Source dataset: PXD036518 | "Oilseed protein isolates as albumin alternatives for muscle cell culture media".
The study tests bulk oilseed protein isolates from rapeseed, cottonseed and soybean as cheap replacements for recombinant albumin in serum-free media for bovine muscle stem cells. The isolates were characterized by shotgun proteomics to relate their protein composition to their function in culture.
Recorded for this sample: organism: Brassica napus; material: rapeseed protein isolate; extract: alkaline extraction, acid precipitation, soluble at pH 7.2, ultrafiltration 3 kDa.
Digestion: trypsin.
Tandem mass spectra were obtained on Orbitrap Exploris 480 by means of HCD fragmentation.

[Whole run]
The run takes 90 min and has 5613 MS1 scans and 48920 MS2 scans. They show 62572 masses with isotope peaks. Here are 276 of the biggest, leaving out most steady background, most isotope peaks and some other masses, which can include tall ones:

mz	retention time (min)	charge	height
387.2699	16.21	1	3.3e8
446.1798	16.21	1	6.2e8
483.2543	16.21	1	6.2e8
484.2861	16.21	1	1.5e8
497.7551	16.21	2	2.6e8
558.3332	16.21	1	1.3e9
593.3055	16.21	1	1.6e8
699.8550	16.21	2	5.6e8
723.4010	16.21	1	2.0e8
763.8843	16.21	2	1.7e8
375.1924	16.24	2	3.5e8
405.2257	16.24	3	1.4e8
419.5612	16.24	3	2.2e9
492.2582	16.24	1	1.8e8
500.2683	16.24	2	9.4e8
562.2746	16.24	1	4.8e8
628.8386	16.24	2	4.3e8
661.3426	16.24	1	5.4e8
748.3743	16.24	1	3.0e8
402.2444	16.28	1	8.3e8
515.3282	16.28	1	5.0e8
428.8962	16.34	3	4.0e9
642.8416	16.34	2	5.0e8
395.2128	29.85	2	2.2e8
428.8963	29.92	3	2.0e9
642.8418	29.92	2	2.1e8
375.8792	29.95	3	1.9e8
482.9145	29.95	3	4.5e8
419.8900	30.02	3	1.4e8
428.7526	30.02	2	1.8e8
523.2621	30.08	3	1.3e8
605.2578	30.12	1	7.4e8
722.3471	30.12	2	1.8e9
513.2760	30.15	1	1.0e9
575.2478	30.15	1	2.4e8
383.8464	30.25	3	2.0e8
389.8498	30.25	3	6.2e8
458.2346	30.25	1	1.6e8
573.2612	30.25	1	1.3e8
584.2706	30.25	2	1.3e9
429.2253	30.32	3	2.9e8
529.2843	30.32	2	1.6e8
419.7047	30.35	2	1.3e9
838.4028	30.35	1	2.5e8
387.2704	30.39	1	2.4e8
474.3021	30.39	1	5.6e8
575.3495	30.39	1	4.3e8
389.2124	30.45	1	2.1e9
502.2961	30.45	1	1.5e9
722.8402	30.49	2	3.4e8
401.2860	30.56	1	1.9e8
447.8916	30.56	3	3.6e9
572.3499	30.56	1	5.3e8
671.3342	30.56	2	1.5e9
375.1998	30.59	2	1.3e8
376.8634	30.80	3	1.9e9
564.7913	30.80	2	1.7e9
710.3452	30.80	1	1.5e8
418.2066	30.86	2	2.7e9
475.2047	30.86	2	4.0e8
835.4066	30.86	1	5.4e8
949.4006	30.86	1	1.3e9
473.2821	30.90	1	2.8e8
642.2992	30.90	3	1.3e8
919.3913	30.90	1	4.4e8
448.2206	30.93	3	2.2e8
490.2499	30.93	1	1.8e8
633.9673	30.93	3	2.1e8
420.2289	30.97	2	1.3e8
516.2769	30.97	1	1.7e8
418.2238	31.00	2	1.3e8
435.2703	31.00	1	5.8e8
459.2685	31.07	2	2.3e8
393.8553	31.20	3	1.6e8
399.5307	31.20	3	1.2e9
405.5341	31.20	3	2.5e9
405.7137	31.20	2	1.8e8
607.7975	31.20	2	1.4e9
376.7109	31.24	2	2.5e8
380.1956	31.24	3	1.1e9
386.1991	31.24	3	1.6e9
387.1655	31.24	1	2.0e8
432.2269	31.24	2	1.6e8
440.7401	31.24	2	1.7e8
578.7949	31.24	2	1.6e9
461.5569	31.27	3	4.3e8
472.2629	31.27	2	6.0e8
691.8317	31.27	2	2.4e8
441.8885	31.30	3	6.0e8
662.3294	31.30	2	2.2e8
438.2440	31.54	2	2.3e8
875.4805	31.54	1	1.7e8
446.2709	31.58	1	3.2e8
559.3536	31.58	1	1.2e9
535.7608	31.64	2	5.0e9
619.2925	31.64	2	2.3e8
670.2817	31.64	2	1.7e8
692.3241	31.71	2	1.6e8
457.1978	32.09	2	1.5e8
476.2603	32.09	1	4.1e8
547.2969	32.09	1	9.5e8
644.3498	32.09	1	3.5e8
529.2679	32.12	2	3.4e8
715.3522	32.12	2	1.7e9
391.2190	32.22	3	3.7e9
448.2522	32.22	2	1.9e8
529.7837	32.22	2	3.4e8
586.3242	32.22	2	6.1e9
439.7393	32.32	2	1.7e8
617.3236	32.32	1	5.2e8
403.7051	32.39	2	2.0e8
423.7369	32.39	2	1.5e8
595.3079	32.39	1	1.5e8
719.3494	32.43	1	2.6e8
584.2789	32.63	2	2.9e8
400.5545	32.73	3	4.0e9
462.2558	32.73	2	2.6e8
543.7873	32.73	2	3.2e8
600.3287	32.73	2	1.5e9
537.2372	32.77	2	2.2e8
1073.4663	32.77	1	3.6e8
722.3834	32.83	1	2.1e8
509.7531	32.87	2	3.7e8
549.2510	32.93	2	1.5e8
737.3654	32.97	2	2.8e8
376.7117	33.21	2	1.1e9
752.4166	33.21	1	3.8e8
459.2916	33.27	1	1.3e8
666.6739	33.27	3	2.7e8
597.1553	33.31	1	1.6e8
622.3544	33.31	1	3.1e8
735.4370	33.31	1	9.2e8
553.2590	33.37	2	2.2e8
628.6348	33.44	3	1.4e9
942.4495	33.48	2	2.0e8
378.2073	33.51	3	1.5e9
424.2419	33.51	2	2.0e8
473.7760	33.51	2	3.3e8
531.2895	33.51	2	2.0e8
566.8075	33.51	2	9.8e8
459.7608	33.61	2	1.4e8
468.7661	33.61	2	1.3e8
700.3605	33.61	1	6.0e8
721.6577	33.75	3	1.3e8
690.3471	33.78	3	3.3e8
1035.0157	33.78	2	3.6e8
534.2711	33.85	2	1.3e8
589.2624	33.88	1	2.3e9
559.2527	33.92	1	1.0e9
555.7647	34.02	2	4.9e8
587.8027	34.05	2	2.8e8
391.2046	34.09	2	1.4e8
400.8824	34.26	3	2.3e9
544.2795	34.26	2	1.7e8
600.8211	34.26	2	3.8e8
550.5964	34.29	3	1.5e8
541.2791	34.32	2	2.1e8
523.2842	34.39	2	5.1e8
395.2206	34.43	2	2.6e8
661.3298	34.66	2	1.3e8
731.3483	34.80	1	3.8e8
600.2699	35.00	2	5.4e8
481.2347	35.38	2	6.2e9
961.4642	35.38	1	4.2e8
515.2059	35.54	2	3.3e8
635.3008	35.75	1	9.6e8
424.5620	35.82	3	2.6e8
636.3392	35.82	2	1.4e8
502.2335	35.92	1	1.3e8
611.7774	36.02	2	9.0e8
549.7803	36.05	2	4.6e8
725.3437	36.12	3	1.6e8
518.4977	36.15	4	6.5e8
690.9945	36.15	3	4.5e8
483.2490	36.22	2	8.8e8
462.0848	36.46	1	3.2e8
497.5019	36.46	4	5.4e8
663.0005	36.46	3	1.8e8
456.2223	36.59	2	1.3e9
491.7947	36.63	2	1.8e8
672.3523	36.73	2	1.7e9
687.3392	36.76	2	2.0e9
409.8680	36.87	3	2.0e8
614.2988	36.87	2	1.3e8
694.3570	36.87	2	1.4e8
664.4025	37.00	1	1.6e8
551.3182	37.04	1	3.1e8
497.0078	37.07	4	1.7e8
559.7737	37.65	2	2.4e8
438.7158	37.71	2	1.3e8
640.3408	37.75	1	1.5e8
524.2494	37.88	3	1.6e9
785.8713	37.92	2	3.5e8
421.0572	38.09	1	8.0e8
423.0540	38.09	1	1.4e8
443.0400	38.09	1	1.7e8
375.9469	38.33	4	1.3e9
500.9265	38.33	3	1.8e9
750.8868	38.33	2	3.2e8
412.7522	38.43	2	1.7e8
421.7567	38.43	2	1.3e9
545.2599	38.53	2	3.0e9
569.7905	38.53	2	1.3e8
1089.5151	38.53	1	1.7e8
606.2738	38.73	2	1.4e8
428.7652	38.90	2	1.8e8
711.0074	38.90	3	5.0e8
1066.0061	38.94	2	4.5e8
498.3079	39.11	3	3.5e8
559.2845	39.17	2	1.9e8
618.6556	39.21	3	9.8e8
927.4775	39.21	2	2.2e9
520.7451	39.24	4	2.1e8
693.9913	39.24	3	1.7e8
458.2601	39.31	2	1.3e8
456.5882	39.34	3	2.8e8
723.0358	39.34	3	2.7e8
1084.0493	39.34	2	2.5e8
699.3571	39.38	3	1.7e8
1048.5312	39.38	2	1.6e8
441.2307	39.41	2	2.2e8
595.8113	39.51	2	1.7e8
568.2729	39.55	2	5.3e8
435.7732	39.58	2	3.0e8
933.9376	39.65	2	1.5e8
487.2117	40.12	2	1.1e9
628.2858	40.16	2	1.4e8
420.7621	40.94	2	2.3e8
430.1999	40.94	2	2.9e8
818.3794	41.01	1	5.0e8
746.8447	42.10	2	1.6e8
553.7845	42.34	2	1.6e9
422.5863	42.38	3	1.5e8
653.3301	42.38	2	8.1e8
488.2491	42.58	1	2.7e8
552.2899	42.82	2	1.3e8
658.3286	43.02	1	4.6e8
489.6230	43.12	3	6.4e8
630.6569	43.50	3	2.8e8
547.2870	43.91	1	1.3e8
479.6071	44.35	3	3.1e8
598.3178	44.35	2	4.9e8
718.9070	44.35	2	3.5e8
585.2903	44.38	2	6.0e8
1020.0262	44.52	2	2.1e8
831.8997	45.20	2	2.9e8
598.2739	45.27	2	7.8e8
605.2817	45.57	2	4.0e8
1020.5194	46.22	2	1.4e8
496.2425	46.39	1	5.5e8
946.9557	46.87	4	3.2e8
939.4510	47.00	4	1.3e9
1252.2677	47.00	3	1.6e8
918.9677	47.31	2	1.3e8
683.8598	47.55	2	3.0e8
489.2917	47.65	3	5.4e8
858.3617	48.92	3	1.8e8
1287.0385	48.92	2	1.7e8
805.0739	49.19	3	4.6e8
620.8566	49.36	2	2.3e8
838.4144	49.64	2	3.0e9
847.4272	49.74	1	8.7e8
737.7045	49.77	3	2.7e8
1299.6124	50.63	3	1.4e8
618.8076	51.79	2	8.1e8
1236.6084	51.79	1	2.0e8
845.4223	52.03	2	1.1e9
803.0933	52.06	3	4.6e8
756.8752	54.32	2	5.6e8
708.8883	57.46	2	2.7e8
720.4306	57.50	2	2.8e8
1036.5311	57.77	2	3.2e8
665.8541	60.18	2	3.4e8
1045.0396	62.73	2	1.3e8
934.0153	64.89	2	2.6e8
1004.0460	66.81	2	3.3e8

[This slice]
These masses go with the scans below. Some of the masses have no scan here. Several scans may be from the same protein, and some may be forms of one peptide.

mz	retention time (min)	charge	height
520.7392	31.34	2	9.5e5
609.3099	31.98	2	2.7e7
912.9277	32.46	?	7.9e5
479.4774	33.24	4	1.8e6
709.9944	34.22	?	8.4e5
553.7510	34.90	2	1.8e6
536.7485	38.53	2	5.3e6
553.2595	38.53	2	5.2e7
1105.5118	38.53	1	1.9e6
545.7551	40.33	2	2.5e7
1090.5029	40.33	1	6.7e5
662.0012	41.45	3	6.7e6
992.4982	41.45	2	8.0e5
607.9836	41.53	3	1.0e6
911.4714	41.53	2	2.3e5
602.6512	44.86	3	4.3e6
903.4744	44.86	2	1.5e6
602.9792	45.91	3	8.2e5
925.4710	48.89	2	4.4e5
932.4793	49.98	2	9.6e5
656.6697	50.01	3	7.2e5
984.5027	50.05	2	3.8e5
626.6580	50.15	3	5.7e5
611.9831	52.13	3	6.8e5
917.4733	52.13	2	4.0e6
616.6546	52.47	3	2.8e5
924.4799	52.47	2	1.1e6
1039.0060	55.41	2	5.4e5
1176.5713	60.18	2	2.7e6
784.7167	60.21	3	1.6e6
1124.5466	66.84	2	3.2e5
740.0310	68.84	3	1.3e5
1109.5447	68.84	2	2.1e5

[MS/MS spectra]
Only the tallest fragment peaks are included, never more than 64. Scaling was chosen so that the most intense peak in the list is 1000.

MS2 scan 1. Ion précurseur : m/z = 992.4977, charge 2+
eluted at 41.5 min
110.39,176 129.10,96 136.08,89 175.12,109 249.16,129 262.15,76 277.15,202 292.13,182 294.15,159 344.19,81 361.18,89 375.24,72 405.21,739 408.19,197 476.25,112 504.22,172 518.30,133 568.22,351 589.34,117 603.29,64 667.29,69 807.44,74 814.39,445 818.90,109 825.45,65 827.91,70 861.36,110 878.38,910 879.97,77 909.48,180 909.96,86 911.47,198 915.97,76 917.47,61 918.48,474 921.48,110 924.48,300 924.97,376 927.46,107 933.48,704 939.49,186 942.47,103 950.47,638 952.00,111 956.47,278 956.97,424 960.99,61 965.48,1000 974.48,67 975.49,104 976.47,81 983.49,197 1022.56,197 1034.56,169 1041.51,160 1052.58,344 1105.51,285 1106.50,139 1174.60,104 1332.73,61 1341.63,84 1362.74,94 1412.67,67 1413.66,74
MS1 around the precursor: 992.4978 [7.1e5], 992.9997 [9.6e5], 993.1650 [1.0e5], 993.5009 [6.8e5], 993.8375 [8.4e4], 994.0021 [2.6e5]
Ions assigned: 129.10 y1-H2O, 136.08 imm Y, 249.16 a2, 277.15 b2, 294.15 y2, 344.19 y3-CH4SO, 405.21 b3, 408.19 y3, 476.25 internal YQIA, 504.22 y4-CH4SO, 518.30 b4, 568.22 y4, 589.34 b5, 603.29 y5-CH4SO, 667.29 y5, 814.39 y7-CH4SO, 861.36 y7-NH3, 878.38 y7, 983.49 p-H2O 2+, 1041.51 y9-CH4SO, 1105.51 y9
Rank 1: IYQIAK(hex)NLPNVC(cam)NM(ox)K (prob. 0.90)
From: Napin-1A (P24565)

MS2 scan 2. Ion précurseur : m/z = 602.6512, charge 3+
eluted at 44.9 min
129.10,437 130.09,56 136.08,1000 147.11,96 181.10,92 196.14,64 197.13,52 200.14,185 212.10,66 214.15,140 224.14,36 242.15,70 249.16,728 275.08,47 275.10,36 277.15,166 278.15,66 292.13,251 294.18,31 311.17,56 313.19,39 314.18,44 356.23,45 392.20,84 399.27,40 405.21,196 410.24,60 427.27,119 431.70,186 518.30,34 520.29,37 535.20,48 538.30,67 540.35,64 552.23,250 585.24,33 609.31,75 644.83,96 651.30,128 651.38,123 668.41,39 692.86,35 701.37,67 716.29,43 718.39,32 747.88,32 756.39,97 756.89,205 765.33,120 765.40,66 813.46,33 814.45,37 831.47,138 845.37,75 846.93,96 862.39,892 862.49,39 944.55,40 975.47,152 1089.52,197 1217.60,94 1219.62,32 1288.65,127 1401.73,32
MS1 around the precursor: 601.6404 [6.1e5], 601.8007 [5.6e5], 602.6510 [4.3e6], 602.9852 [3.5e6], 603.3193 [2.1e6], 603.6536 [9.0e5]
Relative to scan 1, the neutral mass is about 178.05 Da lighter. Shared peaks include scan 1's b2, b3 and b4.
Ions assigned: 129.10 y1-H2O, 130.09 y1-NH3, 136.08 imm Y, 147.11 y1, 200.14 internal AK, 212.10 internal PN, 214.15 internal QI-CO, 242.15 internal QI, 249.16 a2, 275.08 internal C(cam)N, 277.15 b2, 278.15 y2, 292.13 internal YQ, 311.17 internal PNV, 313.19 internal QIA, 314.18 internal AKN, 356.23 internal KNL, 392.20 y3, 405.21 b3, 427.27 internal IAKN, 431.70 y7 2+, 518.30 b4, 535.20 y4-NH3, 552.23 y4, 585.24 internal PNVC(cam)N, 609.31 y10 2+, 644.83 y11 2+, 651.30 y5, 692.86 y12-NH3 2+, 701.37 y12 2+, 716.29 internal PNVC(cam)NM, 756.39 b13-NH3 2+, 756.89 y13-NH3 2+, 765.40 y13 2+, 813.46 b7-H2O, 814.45 b7-NH3, 831.47 b7, 845.37 y7-NH3, 846.93 y14 2+, 862.39 y7, 944.55 b8, 975.47 y8, 1089.52 y9, 1217.60 y10, 1288.65 y11, 1401.73 y12
Rank 1: IYQIAKNLPNVC(cam)NMK (prob. 0.99)
From: Napin-1A (P24565)

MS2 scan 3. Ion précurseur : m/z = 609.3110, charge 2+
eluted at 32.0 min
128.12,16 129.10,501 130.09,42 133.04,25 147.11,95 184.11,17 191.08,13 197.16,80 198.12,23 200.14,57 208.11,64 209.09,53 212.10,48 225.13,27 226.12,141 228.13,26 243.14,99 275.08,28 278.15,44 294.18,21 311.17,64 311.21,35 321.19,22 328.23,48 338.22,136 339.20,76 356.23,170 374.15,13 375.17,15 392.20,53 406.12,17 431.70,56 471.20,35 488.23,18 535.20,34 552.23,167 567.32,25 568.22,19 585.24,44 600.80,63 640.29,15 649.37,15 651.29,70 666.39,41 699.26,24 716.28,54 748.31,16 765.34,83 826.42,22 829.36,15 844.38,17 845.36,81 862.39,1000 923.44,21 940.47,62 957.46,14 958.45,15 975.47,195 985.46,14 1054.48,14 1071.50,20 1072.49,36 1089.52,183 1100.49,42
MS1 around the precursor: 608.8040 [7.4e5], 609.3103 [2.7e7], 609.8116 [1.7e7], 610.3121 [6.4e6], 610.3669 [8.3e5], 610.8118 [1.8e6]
Relative to scan 2, the neutral mass is about 588.32 Da lighter. The peaks in common include scan 2's y2, y3, y4, y5, y7, y7 2+, y8 and y9. Moved by the same mass: that scan's b7 to 243.14 (b2 here), b8 to 356.23 (b3 here).
Ions assigned: 129.10 y1-H2O, 130.09 y1-NH3, 133.04 imm C(cam), 147.11 y1, 184.11 internal PN-CO, 200.14 internal NL-CO, 212.10 internal PN, 225.13 b2-H2O, 226.12 b2-NH3, 228.13 internal NL, 243.14 b2, 275.08 internal C(cam)N, 278.15 y2, 311.17 internal PNV, 328.23 a3, 338.22 b3-H2O, 339.20 b3-NH3, 356.23 b3, 374.15 internal NVC(cam), 375.17 y3-NH3, 392.20 y3, 406.12 internal C(cam)NM, 431.70 y7 2+, 471.20 internal PNVC(cam), 535.20 y4-NH3, 552.23 y4, 567.32 b5, 585.24 internal PNVC(cam)N, 600.80 p-NH3 2+, 649.37 b6-NH3, 651.29 y5, 666.39 b6, 716.28 internal PNVC(cam)NM, 748.31 y6-NH3, 765.34 y6, 826.42 b7, 845.36 y7-NH3, 862.39 y7, 923.44 b8-NH3, 940.47 b8, 958.45 y8-NH3, 975.47 y8, 1054.48 b9-NH3, 1071.50 b9, 1072.49 y9-NH3, 1089.52 y9
Rank 1: KNLPNVC(cam)NMK (prob. 0.99)
From: Napin-1A (P24565)

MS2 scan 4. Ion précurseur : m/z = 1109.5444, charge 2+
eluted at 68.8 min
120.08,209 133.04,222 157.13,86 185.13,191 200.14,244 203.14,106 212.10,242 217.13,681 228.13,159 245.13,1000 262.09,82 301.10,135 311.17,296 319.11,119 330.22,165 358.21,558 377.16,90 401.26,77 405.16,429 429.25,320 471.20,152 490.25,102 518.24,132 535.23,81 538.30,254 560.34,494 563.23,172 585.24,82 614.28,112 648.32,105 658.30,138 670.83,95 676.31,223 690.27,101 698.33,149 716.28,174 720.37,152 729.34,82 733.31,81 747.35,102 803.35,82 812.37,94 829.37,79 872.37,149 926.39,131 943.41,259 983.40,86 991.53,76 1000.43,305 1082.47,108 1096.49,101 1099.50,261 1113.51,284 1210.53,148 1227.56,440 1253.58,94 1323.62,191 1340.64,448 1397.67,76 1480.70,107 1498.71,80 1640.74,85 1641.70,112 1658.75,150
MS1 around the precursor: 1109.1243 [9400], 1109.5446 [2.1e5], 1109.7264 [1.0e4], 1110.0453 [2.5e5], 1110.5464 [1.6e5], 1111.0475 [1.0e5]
Ions assigned: 120.08 imm F, 133.04 imm C(cam), 185.13 y2-H2O, 200.14 a2, 203.14 y2, 228.13 b2, 301.10 internal GTC(cam)-H2O, 311.17 internal PNV, 319.11 internal GTC(cam), 358.21 internal PFI, 405.16 internal C(cam)PF, 429.25 internal PFIA, 471.20 internal PNVC(cam), 518.24 internal C(cam)PFI, 538.30 b5, 560.34 y5, 585.24 internal PNVC(cam)N, 614.28 b10 2+, 670.83 b11 2+, 698.33 b6, 716.28 internal PNVC(cam)NM, 720.37 y6, 812.37 b7, 926.39 b8-NH3, 943.41 b8, 991.53 y9, 1082.47 b9-NH3, 1099.50 b9, 1210.53 b10-NH3, 1227.56 b10, 1323.62 b11-NH3, 1340.64 b11, 1397.67 b12, 1480.70 b13-H2O, 1498.71 b13, 1640.74 b14-H2O, 1658.75 b14
Rank 1: NLPNVC(cam)NMK(fo)QIGTC(cam)PFIAI (prob. 0.90)
From: Napin-1A (P24565)

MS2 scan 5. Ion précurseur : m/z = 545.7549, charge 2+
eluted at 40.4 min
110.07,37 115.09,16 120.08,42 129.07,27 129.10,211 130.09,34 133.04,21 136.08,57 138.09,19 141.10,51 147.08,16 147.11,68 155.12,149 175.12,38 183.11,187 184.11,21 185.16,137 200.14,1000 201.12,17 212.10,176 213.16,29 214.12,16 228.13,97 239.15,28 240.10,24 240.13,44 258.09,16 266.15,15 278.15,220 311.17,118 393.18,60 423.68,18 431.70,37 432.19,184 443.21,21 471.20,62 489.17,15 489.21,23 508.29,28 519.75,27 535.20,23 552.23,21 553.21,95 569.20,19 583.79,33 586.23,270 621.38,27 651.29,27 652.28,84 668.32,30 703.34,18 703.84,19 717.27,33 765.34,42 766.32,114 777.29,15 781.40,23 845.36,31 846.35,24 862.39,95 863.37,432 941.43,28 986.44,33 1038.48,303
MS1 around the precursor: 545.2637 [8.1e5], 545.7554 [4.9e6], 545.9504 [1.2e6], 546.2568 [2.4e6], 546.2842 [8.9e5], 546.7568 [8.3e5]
Ions assigned: 129.10 y1-H2O, 130.09 y1-NH3, 133.04 imm C(cam), 147.11 y1, 184.11 internal PN-CO, 200.14 a2, 212.10 internal PN, 214.12 internal NV, 228.13 b2, 278.15 y2, 311.17 internal PNV, 393.18 y3, 423.68 y7-NH3 2+, 432.19 y7 2+, 471.20 internal PNVC(cam), 489.17 internal NVC(cam)N(deam), 535.20 y4-H2O, 553.21 y4, 586.23 internal PNVC(cam)N(deam), 652.28 y5, 717.27 internal PNVC(cam)N(deam)M, 766.32 y6, 846.35 y7-NH3, 863.37 y7
Rank 1: NLPNVC(cam)N(deam)MK (prob. 0.99)
From: Napin-1A (P24565)

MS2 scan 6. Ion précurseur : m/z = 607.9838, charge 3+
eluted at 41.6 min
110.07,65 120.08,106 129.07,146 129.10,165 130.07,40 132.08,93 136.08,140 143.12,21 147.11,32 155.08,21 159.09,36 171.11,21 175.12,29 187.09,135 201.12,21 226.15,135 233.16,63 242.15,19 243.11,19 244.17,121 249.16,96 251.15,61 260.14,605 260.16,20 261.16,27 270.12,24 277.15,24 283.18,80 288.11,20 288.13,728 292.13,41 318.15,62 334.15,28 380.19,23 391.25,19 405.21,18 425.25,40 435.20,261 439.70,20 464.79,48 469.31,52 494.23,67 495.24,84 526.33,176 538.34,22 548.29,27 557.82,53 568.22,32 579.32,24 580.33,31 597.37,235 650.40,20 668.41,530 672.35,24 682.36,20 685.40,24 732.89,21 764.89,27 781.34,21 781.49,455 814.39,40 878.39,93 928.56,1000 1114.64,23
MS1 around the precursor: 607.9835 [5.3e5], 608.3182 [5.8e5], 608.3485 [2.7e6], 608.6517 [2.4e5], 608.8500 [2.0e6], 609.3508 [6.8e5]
Against scan 2, this peptide measures about 16.00 Da heavier. Shared peaks include scan 2's b2, b3 and y1. Moved by the same mass, divided by the ion's charge: that scan's y4 to 568.22, y7 to 878.39, y7 2+ to 439.70.
Ions assigned: 129.10 y1-H2O, 136.08 imm Y, 147.11 y1, 249.16 a2, 277.15 b2, 405.21 b3, 439.70 y7 2+, 568.22 y4, 781.34 y6, 814.39 y7-CH4SO, 878.39 y7
Rank 1: IYQIAKNLPNVC(cam)NM(ox)K (prob. 0.90)
From: Napin-1A (P24565)
Another precursor seems to contribute: TWFIAAGPKPK [z=2] - 244.17 y2, 288.13 b2, 435.20 b3, 469.31 y4, 526.33 y5, 548.29 b4, 597.37 y6, 668.41 y7, 781.49 y8, 928.56 y9, 1114.64 y10

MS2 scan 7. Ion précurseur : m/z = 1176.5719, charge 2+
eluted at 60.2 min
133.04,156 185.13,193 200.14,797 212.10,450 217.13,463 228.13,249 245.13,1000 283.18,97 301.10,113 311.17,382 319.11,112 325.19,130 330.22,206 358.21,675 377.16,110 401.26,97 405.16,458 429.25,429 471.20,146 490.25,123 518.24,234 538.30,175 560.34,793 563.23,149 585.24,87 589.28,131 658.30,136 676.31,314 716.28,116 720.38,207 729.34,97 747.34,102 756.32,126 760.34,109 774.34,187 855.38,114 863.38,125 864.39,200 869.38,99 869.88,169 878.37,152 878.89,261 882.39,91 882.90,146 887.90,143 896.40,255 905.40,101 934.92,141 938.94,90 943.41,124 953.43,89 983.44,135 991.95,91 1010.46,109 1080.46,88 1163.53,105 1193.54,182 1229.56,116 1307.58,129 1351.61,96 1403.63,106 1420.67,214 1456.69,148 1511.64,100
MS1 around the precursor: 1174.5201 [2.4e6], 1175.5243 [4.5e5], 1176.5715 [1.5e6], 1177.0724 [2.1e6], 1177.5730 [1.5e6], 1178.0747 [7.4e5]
Ions assigned: 133.04 imm C(cam), 185.13 y2-H2O, 200.14 a2, 228.13 b2, 301.10 internal GTC(cam)-H2O, 311.17 internal PNV, 319.11 internal GTC(cam), 325.19 b3, 358.21 internal PFI, 405.16 internal C(cam)PF, 429.25 internal PFIA, 471.20 internal PNVC(cam), 518.24 internal C(cam)PFI, 538.30 b5, 560.34 y5, 585.24 internal PNVC(cam)N, 716.28 internal PNVC(cam)NM, 720.38 y6, 729.34 b11-NH3 2+, 887.90 b14-H2O 2+, 943.41 b8, 1010.46 b16-NH3 2+, 1456.69 b11-H2O
Rank 1: NLPNVC(cam)NMK(hex)QIGTC(cam)PFIAI (prob. 0.40); alternatively other (prob. 0.60)
From: Napin-1A (P24565), if the peptide is right

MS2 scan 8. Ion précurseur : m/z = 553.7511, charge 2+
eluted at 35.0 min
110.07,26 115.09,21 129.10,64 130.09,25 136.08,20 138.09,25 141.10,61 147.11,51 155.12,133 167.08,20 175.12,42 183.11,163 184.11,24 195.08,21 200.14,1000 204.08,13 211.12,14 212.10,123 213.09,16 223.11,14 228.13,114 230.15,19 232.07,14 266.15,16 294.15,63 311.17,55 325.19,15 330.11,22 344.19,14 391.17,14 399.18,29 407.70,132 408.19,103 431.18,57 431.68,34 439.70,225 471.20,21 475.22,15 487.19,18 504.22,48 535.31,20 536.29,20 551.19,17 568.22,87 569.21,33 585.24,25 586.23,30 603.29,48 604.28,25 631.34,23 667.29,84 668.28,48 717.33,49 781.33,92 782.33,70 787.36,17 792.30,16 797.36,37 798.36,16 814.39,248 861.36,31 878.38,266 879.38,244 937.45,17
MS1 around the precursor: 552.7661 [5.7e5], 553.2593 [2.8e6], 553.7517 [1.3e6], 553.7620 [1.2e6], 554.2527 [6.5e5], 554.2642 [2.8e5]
Against scan 6, the neutral mass is about 715.44 Da lighter. The peaks in common include scan 6's y1, y4, y6, y7 and y7 2+.
Ions assigned: 129.10 y1-H2O, 130.09 y1-NH3, 147.11 y1, 230.15 y2-CH4SO, 294.15 y2, 311.17 internal PNV, 325.19 internal LPN, 344.19 y3-CH4SO, 391.17 y6 2+, 407.70 y7-CH4SO 2+, 408.19 y3, 431.18 y7-NH3 2+, 439.70 y7 2+, 471.20 internal PNVC(cam), 504.22 y4-CH4SO, 551.19 y4-NH3, 568.22 y4, 585.24 internal PNVC(cam)N, 603.29 y5-CH4SO, 667.29 y5, 717.33 y6-CH4SO, 781.33 y6, 814.39 y7-CH4SO, 861.36 y7-NH3, 878.38 y7
Rank 1: N(deam)LPNVC(cam)NM(ox)K (prob. 0.60); alternatively NLPN(deam)VC(cam)NM(ox)K (prob. 0.25); alternatively NLPNVC(cam)NM(ox)K selected as M+1 (prob. 0.10)
From: Napin-1A (P24565)

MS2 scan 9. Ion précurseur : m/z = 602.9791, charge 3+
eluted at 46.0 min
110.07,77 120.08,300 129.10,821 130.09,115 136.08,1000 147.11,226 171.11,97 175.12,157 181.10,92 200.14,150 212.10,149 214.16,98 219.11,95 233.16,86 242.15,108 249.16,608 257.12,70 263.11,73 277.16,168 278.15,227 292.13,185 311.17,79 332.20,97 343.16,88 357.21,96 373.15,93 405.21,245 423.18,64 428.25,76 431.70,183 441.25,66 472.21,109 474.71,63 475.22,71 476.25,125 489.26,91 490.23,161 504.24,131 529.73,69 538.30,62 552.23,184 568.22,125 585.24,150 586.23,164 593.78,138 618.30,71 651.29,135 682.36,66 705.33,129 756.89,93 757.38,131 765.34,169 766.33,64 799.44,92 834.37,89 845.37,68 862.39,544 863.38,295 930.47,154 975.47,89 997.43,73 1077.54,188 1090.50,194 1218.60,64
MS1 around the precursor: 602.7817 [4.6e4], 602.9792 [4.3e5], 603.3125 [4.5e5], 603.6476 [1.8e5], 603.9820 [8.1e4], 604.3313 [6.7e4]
Compared with scan 2, this peptide measures about 0.98 Da heavier. Shared peaks include that scan's b3, y1, y2, y4, y5, y7, y7 2+ and y8. Moved by the same mass: scan 2's y9 to 1090.50, y10 to 1218.60.
Ions assigned: 129.10 y1-H2O, 130.09 y1-NH3, 136.08 imm Y, 147.11 y1, 200.14 internal AK, 212.10 internal PN, 214.16 internal QI-CO, 242.15 internal QI, 249.16 a2, 277.16 b2, 278.15 y2, 292.13 internal YQ, 311.17 internal PNV, 357.21 internal KN(deam)L, 405.21 b3, 423.18 y7-NH3 2+, 428.25 internal IAKN(deam), 431.70 y7 2+, 476.25 internal YQIA, 552.23 y4, 585.24 internal PNVC(cam)N, 651.29 y5, 756.89 b13-NH3 2+, 757.38 y13-NH3 2+, 765.34 y6, 845.37 y7-NH3, 862.39 y7, 975.47 y8, 1090.50 y9, 1218.60 y10
Rank 1: IYQIAKN(deam)LPNVC(cam)NMK (prob. 0.98)
From: Napin-1A (P24565)

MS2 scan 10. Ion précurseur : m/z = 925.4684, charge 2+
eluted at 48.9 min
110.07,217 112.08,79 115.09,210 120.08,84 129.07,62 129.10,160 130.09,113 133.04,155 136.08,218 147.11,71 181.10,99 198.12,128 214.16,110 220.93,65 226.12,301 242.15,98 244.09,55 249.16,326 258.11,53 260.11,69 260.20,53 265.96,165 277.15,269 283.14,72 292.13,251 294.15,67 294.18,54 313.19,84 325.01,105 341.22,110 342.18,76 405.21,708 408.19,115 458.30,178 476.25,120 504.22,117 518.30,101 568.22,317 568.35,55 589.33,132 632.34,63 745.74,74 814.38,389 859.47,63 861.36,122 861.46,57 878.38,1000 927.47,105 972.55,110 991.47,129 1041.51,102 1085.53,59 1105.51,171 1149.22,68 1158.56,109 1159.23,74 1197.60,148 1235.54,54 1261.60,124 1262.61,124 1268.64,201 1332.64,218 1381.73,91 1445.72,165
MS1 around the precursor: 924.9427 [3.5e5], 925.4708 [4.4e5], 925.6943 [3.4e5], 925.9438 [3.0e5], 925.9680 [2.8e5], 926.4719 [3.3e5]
Against scan 6, the neutral mass is about 27.99 Da heavier. Shared peaks include scan 6's b2, b3, y1, y4 and y7.
Ions assigned: 129.10 y1-H2O, 130.09 y1-NH3, 133.04 imm C(cam), 136.08 imm Y, 147.11 y1, 214.16 internal QI-CO, 242.15 internal QI, 249.16 a2, 260.11 internal VC(cam), 277.15 b2, 292.13 internal YQ, 294.15 y2, 313.19 internal QIA, 341.22 internal IAK(fo), 342.18 internal AK(fo)N, 405.21 b3, 408.19 y3, 476.25 internal YQIA, 504.22 y4-CH4SO, 518.30 b4, 568.22 y4, 589.33 b5, 814.38 y7-CH4SO, 859.47 b7, 861.36 y7-NH3, 878.38 y7, 927.47 y8-CH4SO, 972.55 b8, 991.47 y8, 1041.51 y9-CH4SO, 1105.51 y9, 1197.60 y10-CH4SO, 1261.60 y10, 1262.61 y10 isotope, 1268.64 y11-CH4SO, 1332.64 y11, 1381.73 y12-CH4SO, 1445.72 y12
Rank 1: IYQIAK(fo)NLPNVC(cam)NM(ox)K (prob. 0.90)
From: Napin-1A (P24565)

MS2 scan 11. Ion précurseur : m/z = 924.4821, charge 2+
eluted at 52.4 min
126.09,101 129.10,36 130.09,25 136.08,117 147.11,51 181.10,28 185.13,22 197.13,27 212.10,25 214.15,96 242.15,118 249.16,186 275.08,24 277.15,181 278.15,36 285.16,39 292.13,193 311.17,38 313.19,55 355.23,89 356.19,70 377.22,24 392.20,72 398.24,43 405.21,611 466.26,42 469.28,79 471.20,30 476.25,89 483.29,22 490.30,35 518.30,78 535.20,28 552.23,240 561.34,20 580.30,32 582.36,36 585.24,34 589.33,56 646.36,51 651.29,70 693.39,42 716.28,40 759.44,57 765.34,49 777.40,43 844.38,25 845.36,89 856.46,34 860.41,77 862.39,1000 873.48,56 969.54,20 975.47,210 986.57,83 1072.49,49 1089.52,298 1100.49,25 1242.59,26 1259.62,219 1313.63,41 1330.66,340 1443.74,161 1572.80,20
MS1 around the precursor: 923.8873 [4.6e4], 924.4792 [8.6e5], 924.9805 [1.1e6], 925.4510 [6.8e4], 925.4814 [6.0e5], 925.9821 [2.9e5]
Relative to scan 2, this peptide measures about 42.02 Da heavier. Shared peaks include scan 2's y1, y2, y3, y4, y5, y7, y8 and y9. Shifted by that mass: scan 2's b7 to 873.48, b8 to 986.57, y10 to 1259.62, y11 to 1330.66, y12 to 1443.74.
Ions assigned: 126.09 imm K(ac)-NH3, 129.10 y1-H2O, 130.09 y1-NH3, 136.08 imm Y, 147.11 y1, 185.13 internal IA, 212.10 internal PN, 214.15 internal QI-CO, 242.15 internal QI, 249.16 a2, 275.08 internal C(cam)N, 277.15 b2, 278.15 y2, 285.16 internal K(ac)N, 292.13 internal YQ, 311.17 internal PNV, 313.19 internal QIA, 355.23 internal IAK(ac), 356.19 internal AK(ac)N, 377.22 a3, 392.20 y3, 398.24 internal K(ac)NL, 405.21 b3, 469.28 internal IAK(ac)N, 471.20 internal PNVC(cam), 476.25 internal YQIA, 483.29 internal QIAK(ac), 490.30 a4, 518.30 b4, 535.20 y4-NH3, 552.23 y4, 561.34 a5, 585.24 internal PNVC(cam)N, 589.33 b5, 651.29 y5, 716.28 internal PNVC(cam)NM, 759.44 b6, 765.34 y6, 777.40 b13-NH3 2+, 845.36 y7-NH3, 856.46 b7-NH3, 862.39 y7, 873.48 b7, 969.54 b8-NH3, 975.47 y8, 986.57 b8, 1072.49 y9-NH3, 1089.52 y9, 1242.59 y10-NH3, 1259.62 y10, 1313.63 y11-NH3, 1330.66 y11, 1443.74 y12
Rank 1: IYQIAK(ac)NLPNVC(cam)NMK (prob. 0.90)
From: Napin-1A (P24565)

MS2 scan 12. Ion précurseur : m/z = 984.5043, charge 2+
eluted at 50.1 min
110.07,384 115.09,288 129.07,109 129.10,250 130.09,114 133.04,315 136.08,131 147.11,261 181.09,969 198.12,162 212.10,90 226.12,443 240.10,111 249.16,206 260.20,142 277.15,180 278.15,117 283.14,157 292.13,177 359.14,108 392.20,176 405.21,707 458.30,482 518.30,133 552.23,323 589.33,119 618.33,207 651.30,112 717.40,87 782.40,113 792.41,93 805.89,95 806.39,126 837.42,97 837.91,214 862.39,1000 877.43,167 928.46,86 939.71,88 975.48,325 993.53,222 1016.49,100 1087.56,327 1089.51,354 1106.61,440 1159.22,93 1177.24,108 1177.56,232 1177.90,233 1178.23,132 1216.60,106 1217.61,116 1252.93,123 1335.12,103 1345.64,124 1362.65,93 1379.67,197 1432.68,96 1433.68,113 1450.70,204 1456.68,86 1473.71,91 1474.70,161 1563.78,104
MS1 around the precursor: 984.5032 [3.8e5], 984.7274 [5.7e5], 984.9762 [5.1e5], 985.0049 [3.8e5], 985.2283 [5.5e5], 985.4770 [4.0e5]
Relative to scan 1, the neutral mass is about 15.99 Da lighter. Recurring here: that scan's b2, b3 and b4. Moved by the same mass: that scan's y2 to 278.15, y3 to 392.20, y4 to 552.23, y5 to 651.30, y7 to 862.39.
Ions assigned: 129.10 y1-H2O, 130.09 y1-NH3, 133.04 imm C(cam), 136.08 imm Y, 147.11 y1, 212.10 internal PN, 249.16 a2, 277.15 b2, 278.15 y2, 292.13 internal YQ, 392.20 y3, 405.21 b3, 518.30 b4, 552.23 y4, 651.30 y5, 782.40 y12 2+, 837.42 b13-NH3 2+, 837.91 y13-NH3 2+, 862.39 y7, 993.53 b7, 1089.51 y9, 1106.61 b8, 1379.67 y10, 1433.68 y11-NH3, 1450.70 y11, 1563.78 y12
Rank 1: IYQIAK(hex)NLPNVC(cam)NMK (prob. 0.90)
From: Napin-1A (P24565)

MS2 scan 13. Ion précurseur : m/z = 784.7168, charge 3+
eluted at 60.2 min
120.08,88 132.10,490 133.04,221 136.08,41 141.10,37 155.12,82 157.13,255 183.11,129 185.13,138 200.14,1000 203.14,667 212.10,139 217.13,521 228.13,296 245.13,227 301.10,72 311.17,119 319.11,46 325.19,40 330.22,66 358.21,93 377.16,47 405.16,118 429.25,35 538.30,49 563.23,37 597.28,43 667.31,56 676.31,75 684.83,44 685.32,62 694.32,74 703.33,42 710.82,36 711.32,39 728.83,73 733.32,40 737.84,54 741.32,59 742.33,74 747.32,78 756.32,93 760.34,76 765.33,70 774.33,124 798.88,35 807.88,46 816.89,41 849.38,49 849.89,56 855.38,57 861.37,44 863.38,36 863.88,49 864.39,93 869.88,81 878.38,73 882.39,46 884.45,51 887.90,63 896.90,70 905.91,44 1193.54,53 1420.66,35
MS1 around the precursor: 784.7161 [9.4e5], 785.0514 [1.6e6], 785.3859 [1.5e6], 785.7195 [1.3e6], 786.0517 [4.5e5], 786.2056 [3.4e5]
Ions assigned: none made
Rank 1: no reliable match

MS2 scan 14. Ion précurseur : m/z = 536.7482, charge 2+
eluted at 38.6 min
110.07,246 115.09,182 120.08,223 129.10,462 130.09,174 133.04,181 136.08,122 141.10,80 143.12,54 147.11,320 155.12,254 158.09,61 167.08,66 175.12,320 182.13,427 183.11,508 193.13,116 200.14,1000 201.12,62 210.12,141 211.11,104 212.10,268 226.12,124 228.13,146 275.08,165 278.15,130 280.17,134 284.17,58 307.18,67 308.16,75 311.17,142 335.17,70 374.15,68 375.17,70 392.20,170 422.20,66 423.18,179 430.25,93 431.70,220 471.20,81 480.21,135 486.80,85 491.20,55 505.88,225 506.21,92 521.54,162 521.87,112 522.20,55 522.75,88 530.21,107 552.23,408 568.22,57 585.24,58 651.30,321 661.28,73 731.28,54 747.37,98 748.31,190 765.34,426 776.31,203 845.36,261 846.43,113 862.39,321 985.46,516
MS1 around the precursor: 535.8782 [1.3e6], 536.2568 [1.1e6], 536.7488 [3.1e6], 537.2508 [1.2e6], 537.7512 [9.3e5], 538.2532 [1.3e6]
Ions assigned: none made
Rank 1: no reliable match

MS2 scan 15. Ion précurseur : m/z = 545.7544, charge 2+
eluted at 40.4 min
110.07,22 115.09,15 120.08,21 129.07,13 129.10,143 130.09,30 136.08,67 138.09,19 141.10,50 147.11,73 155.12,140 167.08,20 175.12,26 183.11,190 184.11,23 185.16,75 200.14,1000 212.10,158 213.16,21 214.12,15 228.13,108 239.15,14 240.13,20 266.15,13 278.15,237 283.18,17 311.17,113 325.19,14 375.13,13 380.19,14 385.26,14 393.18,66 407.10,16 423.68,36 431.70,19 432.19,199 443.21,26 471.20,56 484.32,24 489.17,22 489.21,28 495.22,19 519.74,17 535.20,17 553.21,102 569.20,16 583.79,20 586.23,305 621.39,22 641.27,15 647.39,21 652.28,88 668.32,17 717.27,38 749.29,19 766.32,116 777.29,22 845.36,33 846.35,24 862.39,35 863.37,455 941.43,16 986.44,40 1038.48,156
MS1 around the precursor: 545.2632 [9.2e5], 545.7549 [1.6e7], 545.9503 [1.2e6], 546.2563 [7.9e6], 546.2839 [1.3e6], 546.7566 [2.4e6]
The same precursor as scan 5 and at about the same time. The peaks in common include that scan's y1, y2, y3, y4, y5, y6, y7 and y7 2+.
Ions assigned: 129.10 y1-H2O, 130.09 y1-NH3, 147.11 y1, 184.11 internal PN-CO, 200.14 a2, 212.10 internal PN, 214.12 internal NV, 228.13 b2, 278.15 y2, 311.17 internal PNV, 325.19 b3, 375.13 internal VC(cam)N(deam), 393.18 y3, 407.10 internal C(cam)N(deam)M, 423.68 y7-NH3 2+, 432.19 y7 2+, 471.20 internal PNVC(cam), 489.17 internal NVC(cam)N(deam), 535.20 y4-H2O, 553.21 y4, 586.23 internal PNVC(cam)N(deam), 652.28 y5, 717.27 internal PNVC(cam)N(deam)M, 749.29 y6-NH3, 766.32 y6, 846.35 y7-NH3, 863.37 y7
Rank 1: NLPNVC(cam)N(deam)MK (prob. 0.99)
From: Napin-1A (P24565)

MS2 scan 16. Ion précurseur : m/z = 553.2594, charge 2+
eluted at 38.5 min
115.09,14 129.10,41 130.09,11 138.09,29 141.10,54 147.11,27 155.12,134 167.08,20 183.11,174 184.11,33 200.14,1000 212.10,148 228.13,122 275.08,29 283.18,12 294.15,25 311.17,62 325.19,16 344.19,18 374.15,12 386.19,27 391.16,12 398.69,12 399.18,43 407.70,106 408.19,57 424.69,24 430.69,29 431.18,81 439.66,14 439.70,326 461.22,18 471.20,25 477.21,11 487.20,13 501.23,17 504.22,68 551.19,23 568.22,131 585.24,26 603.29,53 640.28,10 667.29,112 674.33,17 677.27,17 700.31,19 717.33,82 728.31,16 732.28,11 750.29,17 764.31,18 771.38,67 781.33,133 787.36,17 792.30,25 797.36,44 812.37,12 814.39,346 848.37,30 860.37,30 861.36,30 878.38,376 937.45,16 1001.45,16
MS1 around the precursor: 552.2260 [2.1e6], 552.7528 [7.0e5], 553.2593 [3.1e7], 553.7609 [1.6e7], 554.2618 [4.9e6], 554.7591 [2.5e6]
Relative to scan 6, this peptide measures about 716.43 Da lighter. The peaks in common include scan 6's y1, y4, y6, y7 and y7 2+.
Ions assigned: 129.10 y1-H2O, 130.09 y1-NH3, 147.11 y1, 184.11 internal PN-CO, 200.14 a2, 212.10 internal PN, 228.13 b2, 275.08 internal C(cam)N, 294.15 y2, 311.17 internal PNV, 325.19 b3, 344.19 y3-CH4SO, 374.15 internal NVC(cam), 407.70 y7-CH4SO 2+, 408.19 y3, 431.18 y7-NH3 2+, 439.70 y7 2+, 471.20 internal PNVC(cam), 504.22 y4-CH4SO, 551.19 y4-NH3, 568.22 y4, 585.24 internal PNVC(cam)N, 603.29 y5-CH4SO, 667.29 y5, 717.33 y6-CH4SO, 732.28 internal PNVC(cam)NM(ox), 764.31 y6-NH3, 781.33 y6, 812.37 b7, 814.39 y7-CH4SO, 861.36 y7-NH3, 878.38 y7
Rank 1: NLPNVC(cam)NM(ox)K (prob. 0.99)
From: Napin-1A (P24565)

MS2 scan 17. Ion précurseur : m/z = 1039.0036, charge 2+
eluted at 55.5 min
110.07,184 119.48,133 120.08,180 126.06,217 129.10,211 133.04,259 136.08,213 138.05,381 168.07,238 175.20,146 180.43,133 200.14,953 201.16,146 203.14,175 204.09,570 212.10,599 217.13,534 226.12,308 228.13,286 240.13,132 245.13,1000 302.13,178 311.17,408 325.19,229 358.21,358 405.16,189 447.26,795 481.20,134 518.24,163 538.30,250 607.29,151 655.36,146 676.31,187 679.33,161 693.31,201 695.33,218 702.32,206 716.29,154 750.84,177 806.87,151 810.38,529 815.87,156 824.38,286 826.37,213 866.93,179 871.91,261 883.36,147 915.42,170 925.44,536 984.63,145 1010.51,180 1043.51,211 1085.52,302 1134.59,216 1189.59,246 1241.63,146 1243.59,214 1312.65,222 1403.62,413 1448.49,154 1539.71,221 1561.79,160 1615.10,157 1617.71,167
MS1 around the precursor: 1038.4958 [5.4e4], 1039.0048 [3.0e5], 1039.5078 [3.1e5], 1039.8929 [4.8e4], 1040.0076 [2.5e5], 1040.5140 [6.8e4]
Compared with scan 16, this peptide measures about 971.49 Da heavier. Shared peaks include that scan's b2 and b3. Moved by the same mass, divided by the ion's charge: scan 16's y4 to 1539.71 (y13 here), y7 2+ to 925.44 (y16 2+ here).
Ions assigned: 120.08 imm F, 133.04 imm C(cam), 200.14 a2, 203.14 y2, 228.13 b2, 311.17 internal PNV, 325.19 b3, 358.21 internal PFI, 405.16 internal C(cam)PF, 447.26 y4, 518.24 internal C(cam)PFI, 538.30 b5, 607.29 y5, 716.29 internal PNVC(cam)NM, 806.87 b14-H2O 2+, 925.44 y16 2+, 1134.59 y10, 1312.65 b11, 1539.71 y13
Rank 1: NLPNVC(cam)NMKQIGTC(cam)PFIA (prob. 0.90)
From: Napin-1A (P24565)

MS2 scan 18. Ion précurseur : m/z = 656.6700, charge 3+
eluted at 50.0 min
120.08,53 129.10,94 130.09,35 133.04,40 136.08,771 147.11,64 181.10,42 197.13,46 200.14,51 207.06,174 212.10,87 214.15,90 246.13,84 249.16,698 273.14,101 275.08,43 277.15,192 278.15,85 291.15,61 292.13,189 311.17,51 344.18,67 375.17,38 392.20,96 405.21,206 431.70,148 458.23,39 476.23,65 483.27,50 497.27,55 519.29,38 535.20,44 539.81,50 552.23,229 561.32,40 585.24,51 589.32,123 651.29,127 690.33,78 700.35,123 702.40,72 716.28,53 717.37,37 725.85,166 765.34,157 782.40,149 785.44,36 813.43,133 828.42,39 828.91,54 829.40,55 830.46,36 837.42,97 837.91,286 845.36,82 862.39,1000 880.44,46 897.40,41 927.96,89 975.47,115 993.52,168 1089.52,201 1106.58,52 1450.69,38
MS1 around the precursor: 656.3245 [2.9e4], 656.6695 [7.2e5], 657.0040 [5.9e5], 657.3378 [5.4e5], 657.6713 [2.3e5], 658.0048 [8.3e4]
The same neutral mass as scan 12, in a different charge state and at about the same time. Shared peaks include scan 12's y2, y3, y4, y5, y7, y9, y11 and y12 2+.
Ions assigned: 129.10 y1-H2O, 130.09 y1-NH3, 133.04 imm C(cam), 136.08 imm Y, 147.11 y1, 212.10 internal PN, 249.16 a2, 275.08 internal C(cam)N, 277.15 b2, 278.15 y2, 292.13 internal YQ, 311.17 internal PNV, 375.17 y3-NH3, 392.20 y3, 405.21 b3, 431.70 y7 2+, 476.23 internal AK(hex)N, 497.27 b7 2+, 535.20 y4-NH3, 552.23 y4, 585.24 internal PNVC(cam)N, 589.32 internal IAK(hex)N, 651.29 y5, 690.33 y10 2+, 716.28 internal PNVC(cam)NM, 725.85 y11 2+, 765.34 y6, 782.40 y12 2+, 837.42 b13-NH3 2+, 837.91 y13-NH3 2+, 845.36 y7-NH3, 862.39 y7, 927.96 y14 2+, 975.47 y8, 993.52 b7, 1089.52 y9, 1450.69 y11
Rank 1: IYQIAK(hex)NLPNVC(cam)NMK (prob. 0.85); alternatively other (prob. 0.15)
From: Napin-1A (P24565)

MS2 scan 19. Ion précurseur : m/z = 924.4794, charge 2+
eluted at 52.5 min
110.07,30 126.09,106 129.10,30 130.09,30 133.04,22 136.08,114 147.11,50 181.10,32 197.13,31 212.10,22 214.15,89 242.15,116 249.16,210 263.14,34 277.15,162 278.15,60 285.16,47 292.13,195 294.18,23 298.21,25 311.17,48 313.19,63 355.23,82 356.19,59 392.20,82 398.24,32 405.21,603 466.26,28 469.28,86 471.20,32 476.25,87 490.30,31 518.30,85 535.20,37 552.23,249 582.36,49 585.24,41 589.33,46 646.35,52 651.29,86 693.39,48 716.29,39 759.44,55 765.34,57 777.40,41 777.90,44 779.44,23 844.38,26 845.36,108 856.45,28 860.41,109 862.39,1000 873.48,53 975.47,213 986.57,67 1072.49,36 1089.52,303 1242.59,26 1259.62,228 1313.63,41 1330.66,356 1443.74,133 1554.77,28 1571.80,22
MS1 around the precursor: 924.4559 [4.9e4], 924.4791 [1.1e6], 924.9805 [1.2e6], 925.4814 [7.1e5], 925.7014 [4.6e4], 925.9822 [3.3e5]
The same precursor as scan 11 and at about the same time. The peaks in common include that scan's y5, y6, y7, y8, y9, y10, y11 and y12.
Ions assigned: 126.09 imm K(ac)-NH3, 129.10 y1-H2O, 130.09 y1-NH3, 133.04 imm C(cam), 136.08 imm Y, 147.11 y1, 212.10 internal PN, 214.15 internal QI-CO, 242.15 internal QI, 249.16 a2, 277.15 b2, 278.15 y2, 285.16 internal K(ac)N, 292.13 internal YQ, 311.17 internal PNV, 313.19 internal QIA, 355.23 internal IAK(ac), 356.19 internal AK(ac)N, 392.20 y3, 398.24 internal K(ac)NL, 405.21 b3, 469.28 internal IAK(ac)N, 471.20 internal PNVC(cam), 476.25 internal YQIA, 490.30 a4, 518.30 b4, 535.20 y4-NH3, 552.23 y4, 585.24 internal PNVC(cam)N, 589.33 b5, 651.29 y5, 716.29 internal PNVC(cam)NM, 759.44 b6, 765.34 y6, 845.36 y7-NH3, 856.45 b7-NH3, 862.39 y7, 873.48 b7, 975.47 y8, 986.57 b8, 1072.49 y9-NH3, 1089.52 y9, 1242.59 y10-NH3, 1259.62 y10, 1313.63 y11-NH3, 1330.66 y11, 1443.74 y12, 1554.77 y13-NH3, 1571.80 y13
Rank 1: IYQIAK(ac)NLPNVC(cam)NMK (prob. 0.90)
From: Napin-1A (P24565)

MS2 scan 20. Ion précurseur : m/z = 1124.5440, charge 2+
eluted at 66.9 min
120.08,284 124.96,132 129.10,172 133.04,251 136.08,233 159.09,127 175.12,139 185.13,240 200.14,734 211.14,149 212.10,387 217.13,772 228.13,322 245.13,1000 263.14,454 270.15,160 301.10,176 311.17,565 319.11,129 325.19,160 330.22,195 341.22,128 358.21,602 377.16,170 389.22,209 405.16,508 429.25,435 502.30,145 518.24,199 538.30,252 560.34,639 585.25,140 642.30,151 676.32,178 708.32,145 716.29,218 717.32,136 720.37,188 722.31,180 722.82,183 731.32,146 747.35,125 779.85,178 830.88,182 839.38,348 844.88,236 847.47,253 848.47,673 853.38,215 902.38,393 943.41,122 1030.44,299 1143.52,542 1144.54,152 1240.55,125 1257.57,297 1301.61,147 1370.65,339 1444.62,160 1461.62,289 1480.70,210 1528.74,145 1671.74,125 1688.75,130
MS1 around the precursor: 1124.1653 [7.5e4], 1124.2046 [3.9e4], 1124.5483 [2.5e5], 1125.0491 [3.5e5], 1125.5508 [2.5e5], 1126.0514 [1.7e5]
Ions assigned: 120.08 imm F, 133.04 imm C(cam), 185.13 y2-H2O, 200.14 a2, 228.13 b2, 301.10 internal GTC(cam)-H2O, 311.17 internal PNV, 319.11 internal GTC(cam), 325.19 b3, 358.21 internal PFI, 405.16 internal C(cam)PF, 429.25 internal PFIA, 518.24 internal C(cam)PFI, 538.30 b5, 560.34 y5, 585.25 internal PNVC(cam)N, 716.29 internal PNVC(cam)NM, 720.37 y6, 844.88 b14 2+, 943.41 b8, 1240.55 b10-NH3, 1257.57 b10, 1370.65 b11, 1528.74 b13, 1671.74 b14-NH3, 1688.75 b14
Rank 1: NLPNVC(cam)NMK(cm)QIGTC(cam)PFIAI (prob. 0.40); alternatively other (prob. 0.60)
From: Napin-1A (P24565), if the peptide is right

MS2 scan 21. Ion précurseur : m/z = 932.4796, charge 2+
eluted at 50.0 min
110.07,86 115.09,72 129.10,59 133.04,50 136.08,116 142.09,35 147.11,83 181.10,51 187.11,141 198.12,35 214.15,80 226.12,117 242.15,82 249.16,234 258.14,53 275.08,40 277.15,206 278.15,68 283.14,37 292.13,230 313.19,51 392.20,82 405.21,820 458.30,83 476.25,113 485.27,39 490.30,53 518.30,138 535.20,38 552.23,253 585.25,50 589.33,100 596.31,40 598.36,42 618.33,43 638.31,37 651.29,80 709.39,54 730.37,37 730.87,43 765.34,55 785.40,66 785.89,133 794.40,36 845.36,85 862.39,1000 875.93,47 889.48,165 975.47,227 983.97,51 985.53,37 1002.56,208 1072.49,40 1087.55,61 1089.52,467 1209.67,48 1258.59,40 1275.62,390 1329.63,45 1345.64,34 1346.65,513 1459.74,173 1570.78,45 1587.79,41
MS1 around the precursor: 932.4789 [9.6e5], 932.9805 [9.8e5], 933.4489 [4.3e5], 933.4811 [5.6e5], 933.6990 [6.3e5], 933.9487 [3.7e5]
Compared with scan 2, the neutral mass is about 58.01 Da heavier. Shared peaks include scan 2's y1, y2, y3, y4, y5, y7, y8 and y9. Shifted by that mass, divided by the ion's charge: that scan's b7 to 889.48, b8 to 1002.56, y10 to 1275.62, y10 2+ to 638.31, y11 to 1346.65.
Ions assigned: 129.10 y1-H2O, 133.04 imm C(cam), 136.08 imm Y, 147.11 y1, 214.15 internal QI-CO, 242.15 internal QI, 249.16 a2, 258.14 internal AK(cm), 275.08 internal C(cam)N, 277.15 b2, 278.15 y2, 292.13 internal YQ, 313.19 internal QIA, 392.20 y3, 405.21 b3, 476.25 internal YQIA, 485.27 internal IAK(cm)N, 490.30 a4, 518.30 b4, 535.20 y4-NH3, 552.23 y4, 585.25 internal PNVC(cam)N, 589.33 b5, 638.31 y10 2+, 651.29 y5, 730.37 y12 2+, 730.87 y12 2+ isotope, 765.34 y6, 785.89 y13-NH3 2+, 794.40 y13 2+, 845.36 y7-NH3, 862.39 y7, 875.93 y14 2+, 889.48 b7, 975.47 y8, 985.53 b8-NH3, 1002.56 b8, 1072.49 y9-NH3, 1089.52 y9, 1258.59 y10-NH3, 1275.62 y10, 1329.63 y11-NH3, 1346.65 y11, 1459.74 y12, 1570.78 y13-NH3, 1587.79 y13
Rank 1: IYQIAK(cm)NLPNVC(cam)NMK (prob. 0.75); alternatively other (prob. 0.25)
From: Napin-1A (P24565), if the peptide is right

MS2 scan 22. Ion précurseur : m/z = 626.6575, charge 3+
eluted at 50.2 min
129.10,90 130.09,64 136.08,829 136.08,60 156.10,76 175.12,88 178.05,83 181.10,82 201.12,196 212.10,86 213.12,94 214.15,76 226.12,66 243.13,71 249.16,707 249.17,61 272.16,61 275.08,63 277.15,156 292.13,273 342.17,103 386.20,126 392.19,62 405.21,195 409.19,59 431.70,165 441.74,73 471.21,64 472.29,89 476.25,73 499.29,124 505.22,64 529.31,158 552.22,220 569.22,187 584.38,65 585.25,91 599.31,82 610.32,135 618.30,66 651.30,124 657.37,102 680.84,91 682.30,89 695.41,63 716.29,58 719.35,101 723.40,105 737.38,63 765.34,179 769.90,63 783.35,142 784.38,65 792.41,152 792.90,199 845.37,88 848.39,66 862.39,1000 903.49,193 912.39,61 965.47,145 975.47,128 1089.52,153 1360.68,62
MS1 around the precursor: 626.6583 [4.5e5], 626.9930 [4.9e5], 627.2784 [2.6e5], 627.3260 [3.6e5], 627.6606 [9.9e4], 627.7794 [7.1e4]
Against scan 2, the neutral mass is about 72.02 Da heavier. The peaks in common include scan 2's b3, y3, y4, y5, y7, y7 2+, y8 and y9. Moved by the same mass, divided by the ion's charge: that scan's b7 to 903.49, y11 to 1360.68, y11 2+ to 680.84, y12 2+ to 737.38.
Ions assigned: 129.10 y1-H2O, 130.09 y1-NH3, 136.08 imm Y, 212.10 internal PN, 249.16 a2, 272.16 internal AK(lac), 275.08 internal C(cam)N, 277.15 b2, 292.13 internal YQ, 386.20 internal AK(lac)N, 392.19 y3, 405.21 b3, 431.70 y7 2+, 476.25 internal YQIA, 499.29 internal IAK(lac)N, 552.22 y4, 585.25 internal PNVC(cam)N, 651.30 y5, 680.84 y11 2+, 737.38 y12 2+, 765.34 y6, 792.90 y13-NH3 2+, 845.37 y7-NH3, 862.39 y7, 903.49 b7, 975.47 y8, 1089.52 y9, 1360.68 y11
Rank 1: IYQIAK(lac)NLPNVC(cam)NMK (prob. 0.70); alternatively other (prob. 0.30)
From: Napin-1A (P24565), if the peptide is right

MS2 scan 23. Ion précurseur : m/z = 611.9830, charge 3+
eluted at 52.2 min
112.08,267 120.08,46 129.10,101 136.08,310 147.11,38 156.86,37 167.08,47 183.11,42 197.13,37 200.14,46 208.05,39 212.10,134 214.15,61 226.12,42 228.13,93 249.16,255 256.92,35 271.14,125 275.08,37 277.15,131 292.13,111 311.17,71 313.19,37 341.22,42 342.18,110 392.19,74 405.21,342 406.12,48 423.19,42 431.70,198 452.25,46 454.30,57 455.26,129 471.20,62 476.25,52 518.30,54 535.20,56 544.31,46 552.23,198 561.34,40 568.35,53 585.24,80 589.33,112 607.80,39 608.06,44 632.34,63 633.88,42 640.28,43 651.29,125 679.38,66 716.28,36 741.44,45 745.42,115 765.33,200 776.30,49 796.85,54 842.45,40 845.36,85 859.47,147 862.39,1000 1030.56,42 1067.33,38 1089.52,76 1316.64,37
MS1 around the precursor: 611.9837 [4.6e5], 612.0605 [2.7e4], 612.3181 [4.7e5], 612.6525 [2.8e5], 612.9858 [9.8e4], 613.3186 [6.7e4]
Compared with scan 10, this peptide measures about 16.00 Da lighter. Recurring here: scan 10's b2, b3, b4, b5, b7 and y1. Shifted by that mass: that scan's y3 to 392.19, y4 to 552.23, y7 to 862.39, y9 to 1089.52, y11 to 1316.64.
Ions assigned: 129.10 y1-H2O, 136.08 imm Y, 147.11 y1, 200.14 internal AK(fo)-CO, 212.10 internal PN, 228.13 internal AK(fo), 249.16 a2, 271.14 internal K(fo)N, 275.08 internal C(cam)N, 277.15 b2, 292.13 internal YQ, 311.17 internal PNV, 313.19 internal QIA, 341.22 internal IAK(fo), 342.18 internal AK(fo)N, 392.19 y3, 405.21 b3, 406.12 internal C(cam)NM, 423.19 y7-NH3 2+, 431.70 y7 2+, 455.26 internal IAK(fo)N, 471.20 internal PNVC(cam), 476.25 internal YQIA, 518.30 b4, 535.20 y4-NH3, 552.23 y4, 561.34 a5, 585.24 internal PNVC(cam)N, 589.33 b5, 651.29 y5, 716.28 internal PNVC(cam)NM, 745.42 b6, 765.33 y6, 842.45 b7-NH3, 845.36 y7-NH3, 859.47 b7, 862.39 y7, 1089.52 y9, 1316.64 y11
Rank 1: IYQIAK(fo)NLPNVC(cam)NMK (prob. 0.90)
From: Napin-1A (P24565)

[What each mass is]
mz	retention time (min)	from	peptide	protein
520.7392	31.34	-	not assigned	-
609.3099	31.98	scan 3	KNLPNVC(cam)NMK	Napin-1A (P24565)
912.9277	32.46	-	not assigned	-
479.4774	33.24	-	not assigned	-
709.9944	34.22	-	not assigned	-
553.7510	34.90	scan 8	N(deam)LPNVC(cam)NM(ox)K (modification uncertain)	Napin-1A (P24565)
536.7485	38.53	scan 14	not assigned	-
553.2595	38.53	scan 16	NLPNVC(cam)NM(ox)K	Napin-1A (P24565)
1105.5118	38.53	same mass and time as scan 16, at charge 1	NLPNVC(cam)NM(ox)K	Napin-1A (P24565)
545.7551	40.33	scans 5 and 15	NLPNVC(cam)N(deam)MK	Napin-1A (P24565)
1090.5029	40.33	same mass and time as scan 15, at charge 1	NLPNVC(cam)N(deam)MK	Napin-1A (P24565)
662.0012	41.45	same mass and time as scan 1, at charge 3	IYQIAK(hex)NLPNVC(cam)NM(ox)K	Napin-1A (P24565)
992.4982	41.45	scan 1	IYQIAK(hex)NLPNVC(cam)NM(ox)K	Napin-1A (P24565)
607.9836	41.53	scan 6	IYQIAKNLPNVC(cam)NM(ox)K	Napin-1A (P24565)
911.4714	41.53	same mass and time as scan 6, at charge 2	IYQIAKNLPNVC(cam)NM(ox)K	Napin-1A (P24565)
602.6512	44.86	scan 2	IYQIAKNLPNVC(cam)NMK	Napin-1A (P24565)
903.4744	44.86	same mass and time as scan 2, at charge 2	IYQIAKNLPNVC(cam)NMK	Napin-1A (P24565)
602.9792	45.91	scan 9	IYQIAKN(deam)LPNVC(cam)NMK	Napin-1A (P24565)
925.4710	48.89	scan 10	IYQIAK(fo)NLPNVC(cam)NM(ox)K	Napin-1A (P24565)
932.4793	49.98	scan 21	IYQIAK(cm)NLPNVC(cam)NMK (uncertain)	Napin-1A (P24565), if the peptide is right
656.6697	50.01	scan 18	IYQIAK(hex)NLPNVC(cam)NMK	Napin-1A (P24565)
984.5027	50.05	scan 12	IYQIAK(hex)NLPNVC(cam)NMK	Napin-1A (P24565)
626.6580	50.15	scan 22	IYQIAK(lac)NLPNVC(cam)NMK (uncertain)	Napin-1A (P24565), if the peptide is right
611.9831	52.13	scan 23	IYQIAK(fo)NLPNVC(cam)NMK	Napin-1A (P24565)
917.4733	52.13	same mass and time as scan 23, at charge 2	IYQIAK(fo)NLPNVC(cam)NMK	Napin-1A (P24565)
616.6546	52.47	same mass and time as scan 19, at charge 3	IYQIAK(ac)NLPNVC(cam)NMK	Napin-1A (P24565)
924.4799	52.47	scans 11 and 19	IYQIAK(ac)NLPNVC(cam)NMK	Napin-1A (P24565)
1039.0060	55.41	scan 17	NLPNVC(cam)NMKQIGTC(cam)PFIA	Napin-1A (P24565)
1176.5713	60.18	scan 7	NLPNVC(cam)NMK(hex)QIGTC(cam)PFIAI (only a guess)	Napin-1A (P24565), if the peptide is right
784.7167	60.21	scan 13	not assigned	-
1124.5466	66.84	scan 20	NLPNVC(cam)NMK(cm)QIGTC(cam)PFIAI (only a guess)	Napin-1A (P24565), if the peptide is right
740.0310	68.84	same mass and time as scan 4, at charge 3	NLPNVC(cam)NMK(fo)QIGTC(cam)PFIAI	Napin-1A (P24565)
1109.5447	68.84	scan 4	NLPNVC(cam)NMK(fo)QIGTC(cam)PFIAI	Napin-1A (P24565)

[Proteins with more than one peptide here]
- Scans 1, 2, 3, 4, 5, 6, 8, 9, 10, 11, 12, 15, 16, 17, 18, 19 and 23: 5 peptides of Napin-1A (P24565). These scans cover residues 82-106 of its 110 residues. Scans 7, 20, 21 and 22 may belong here too.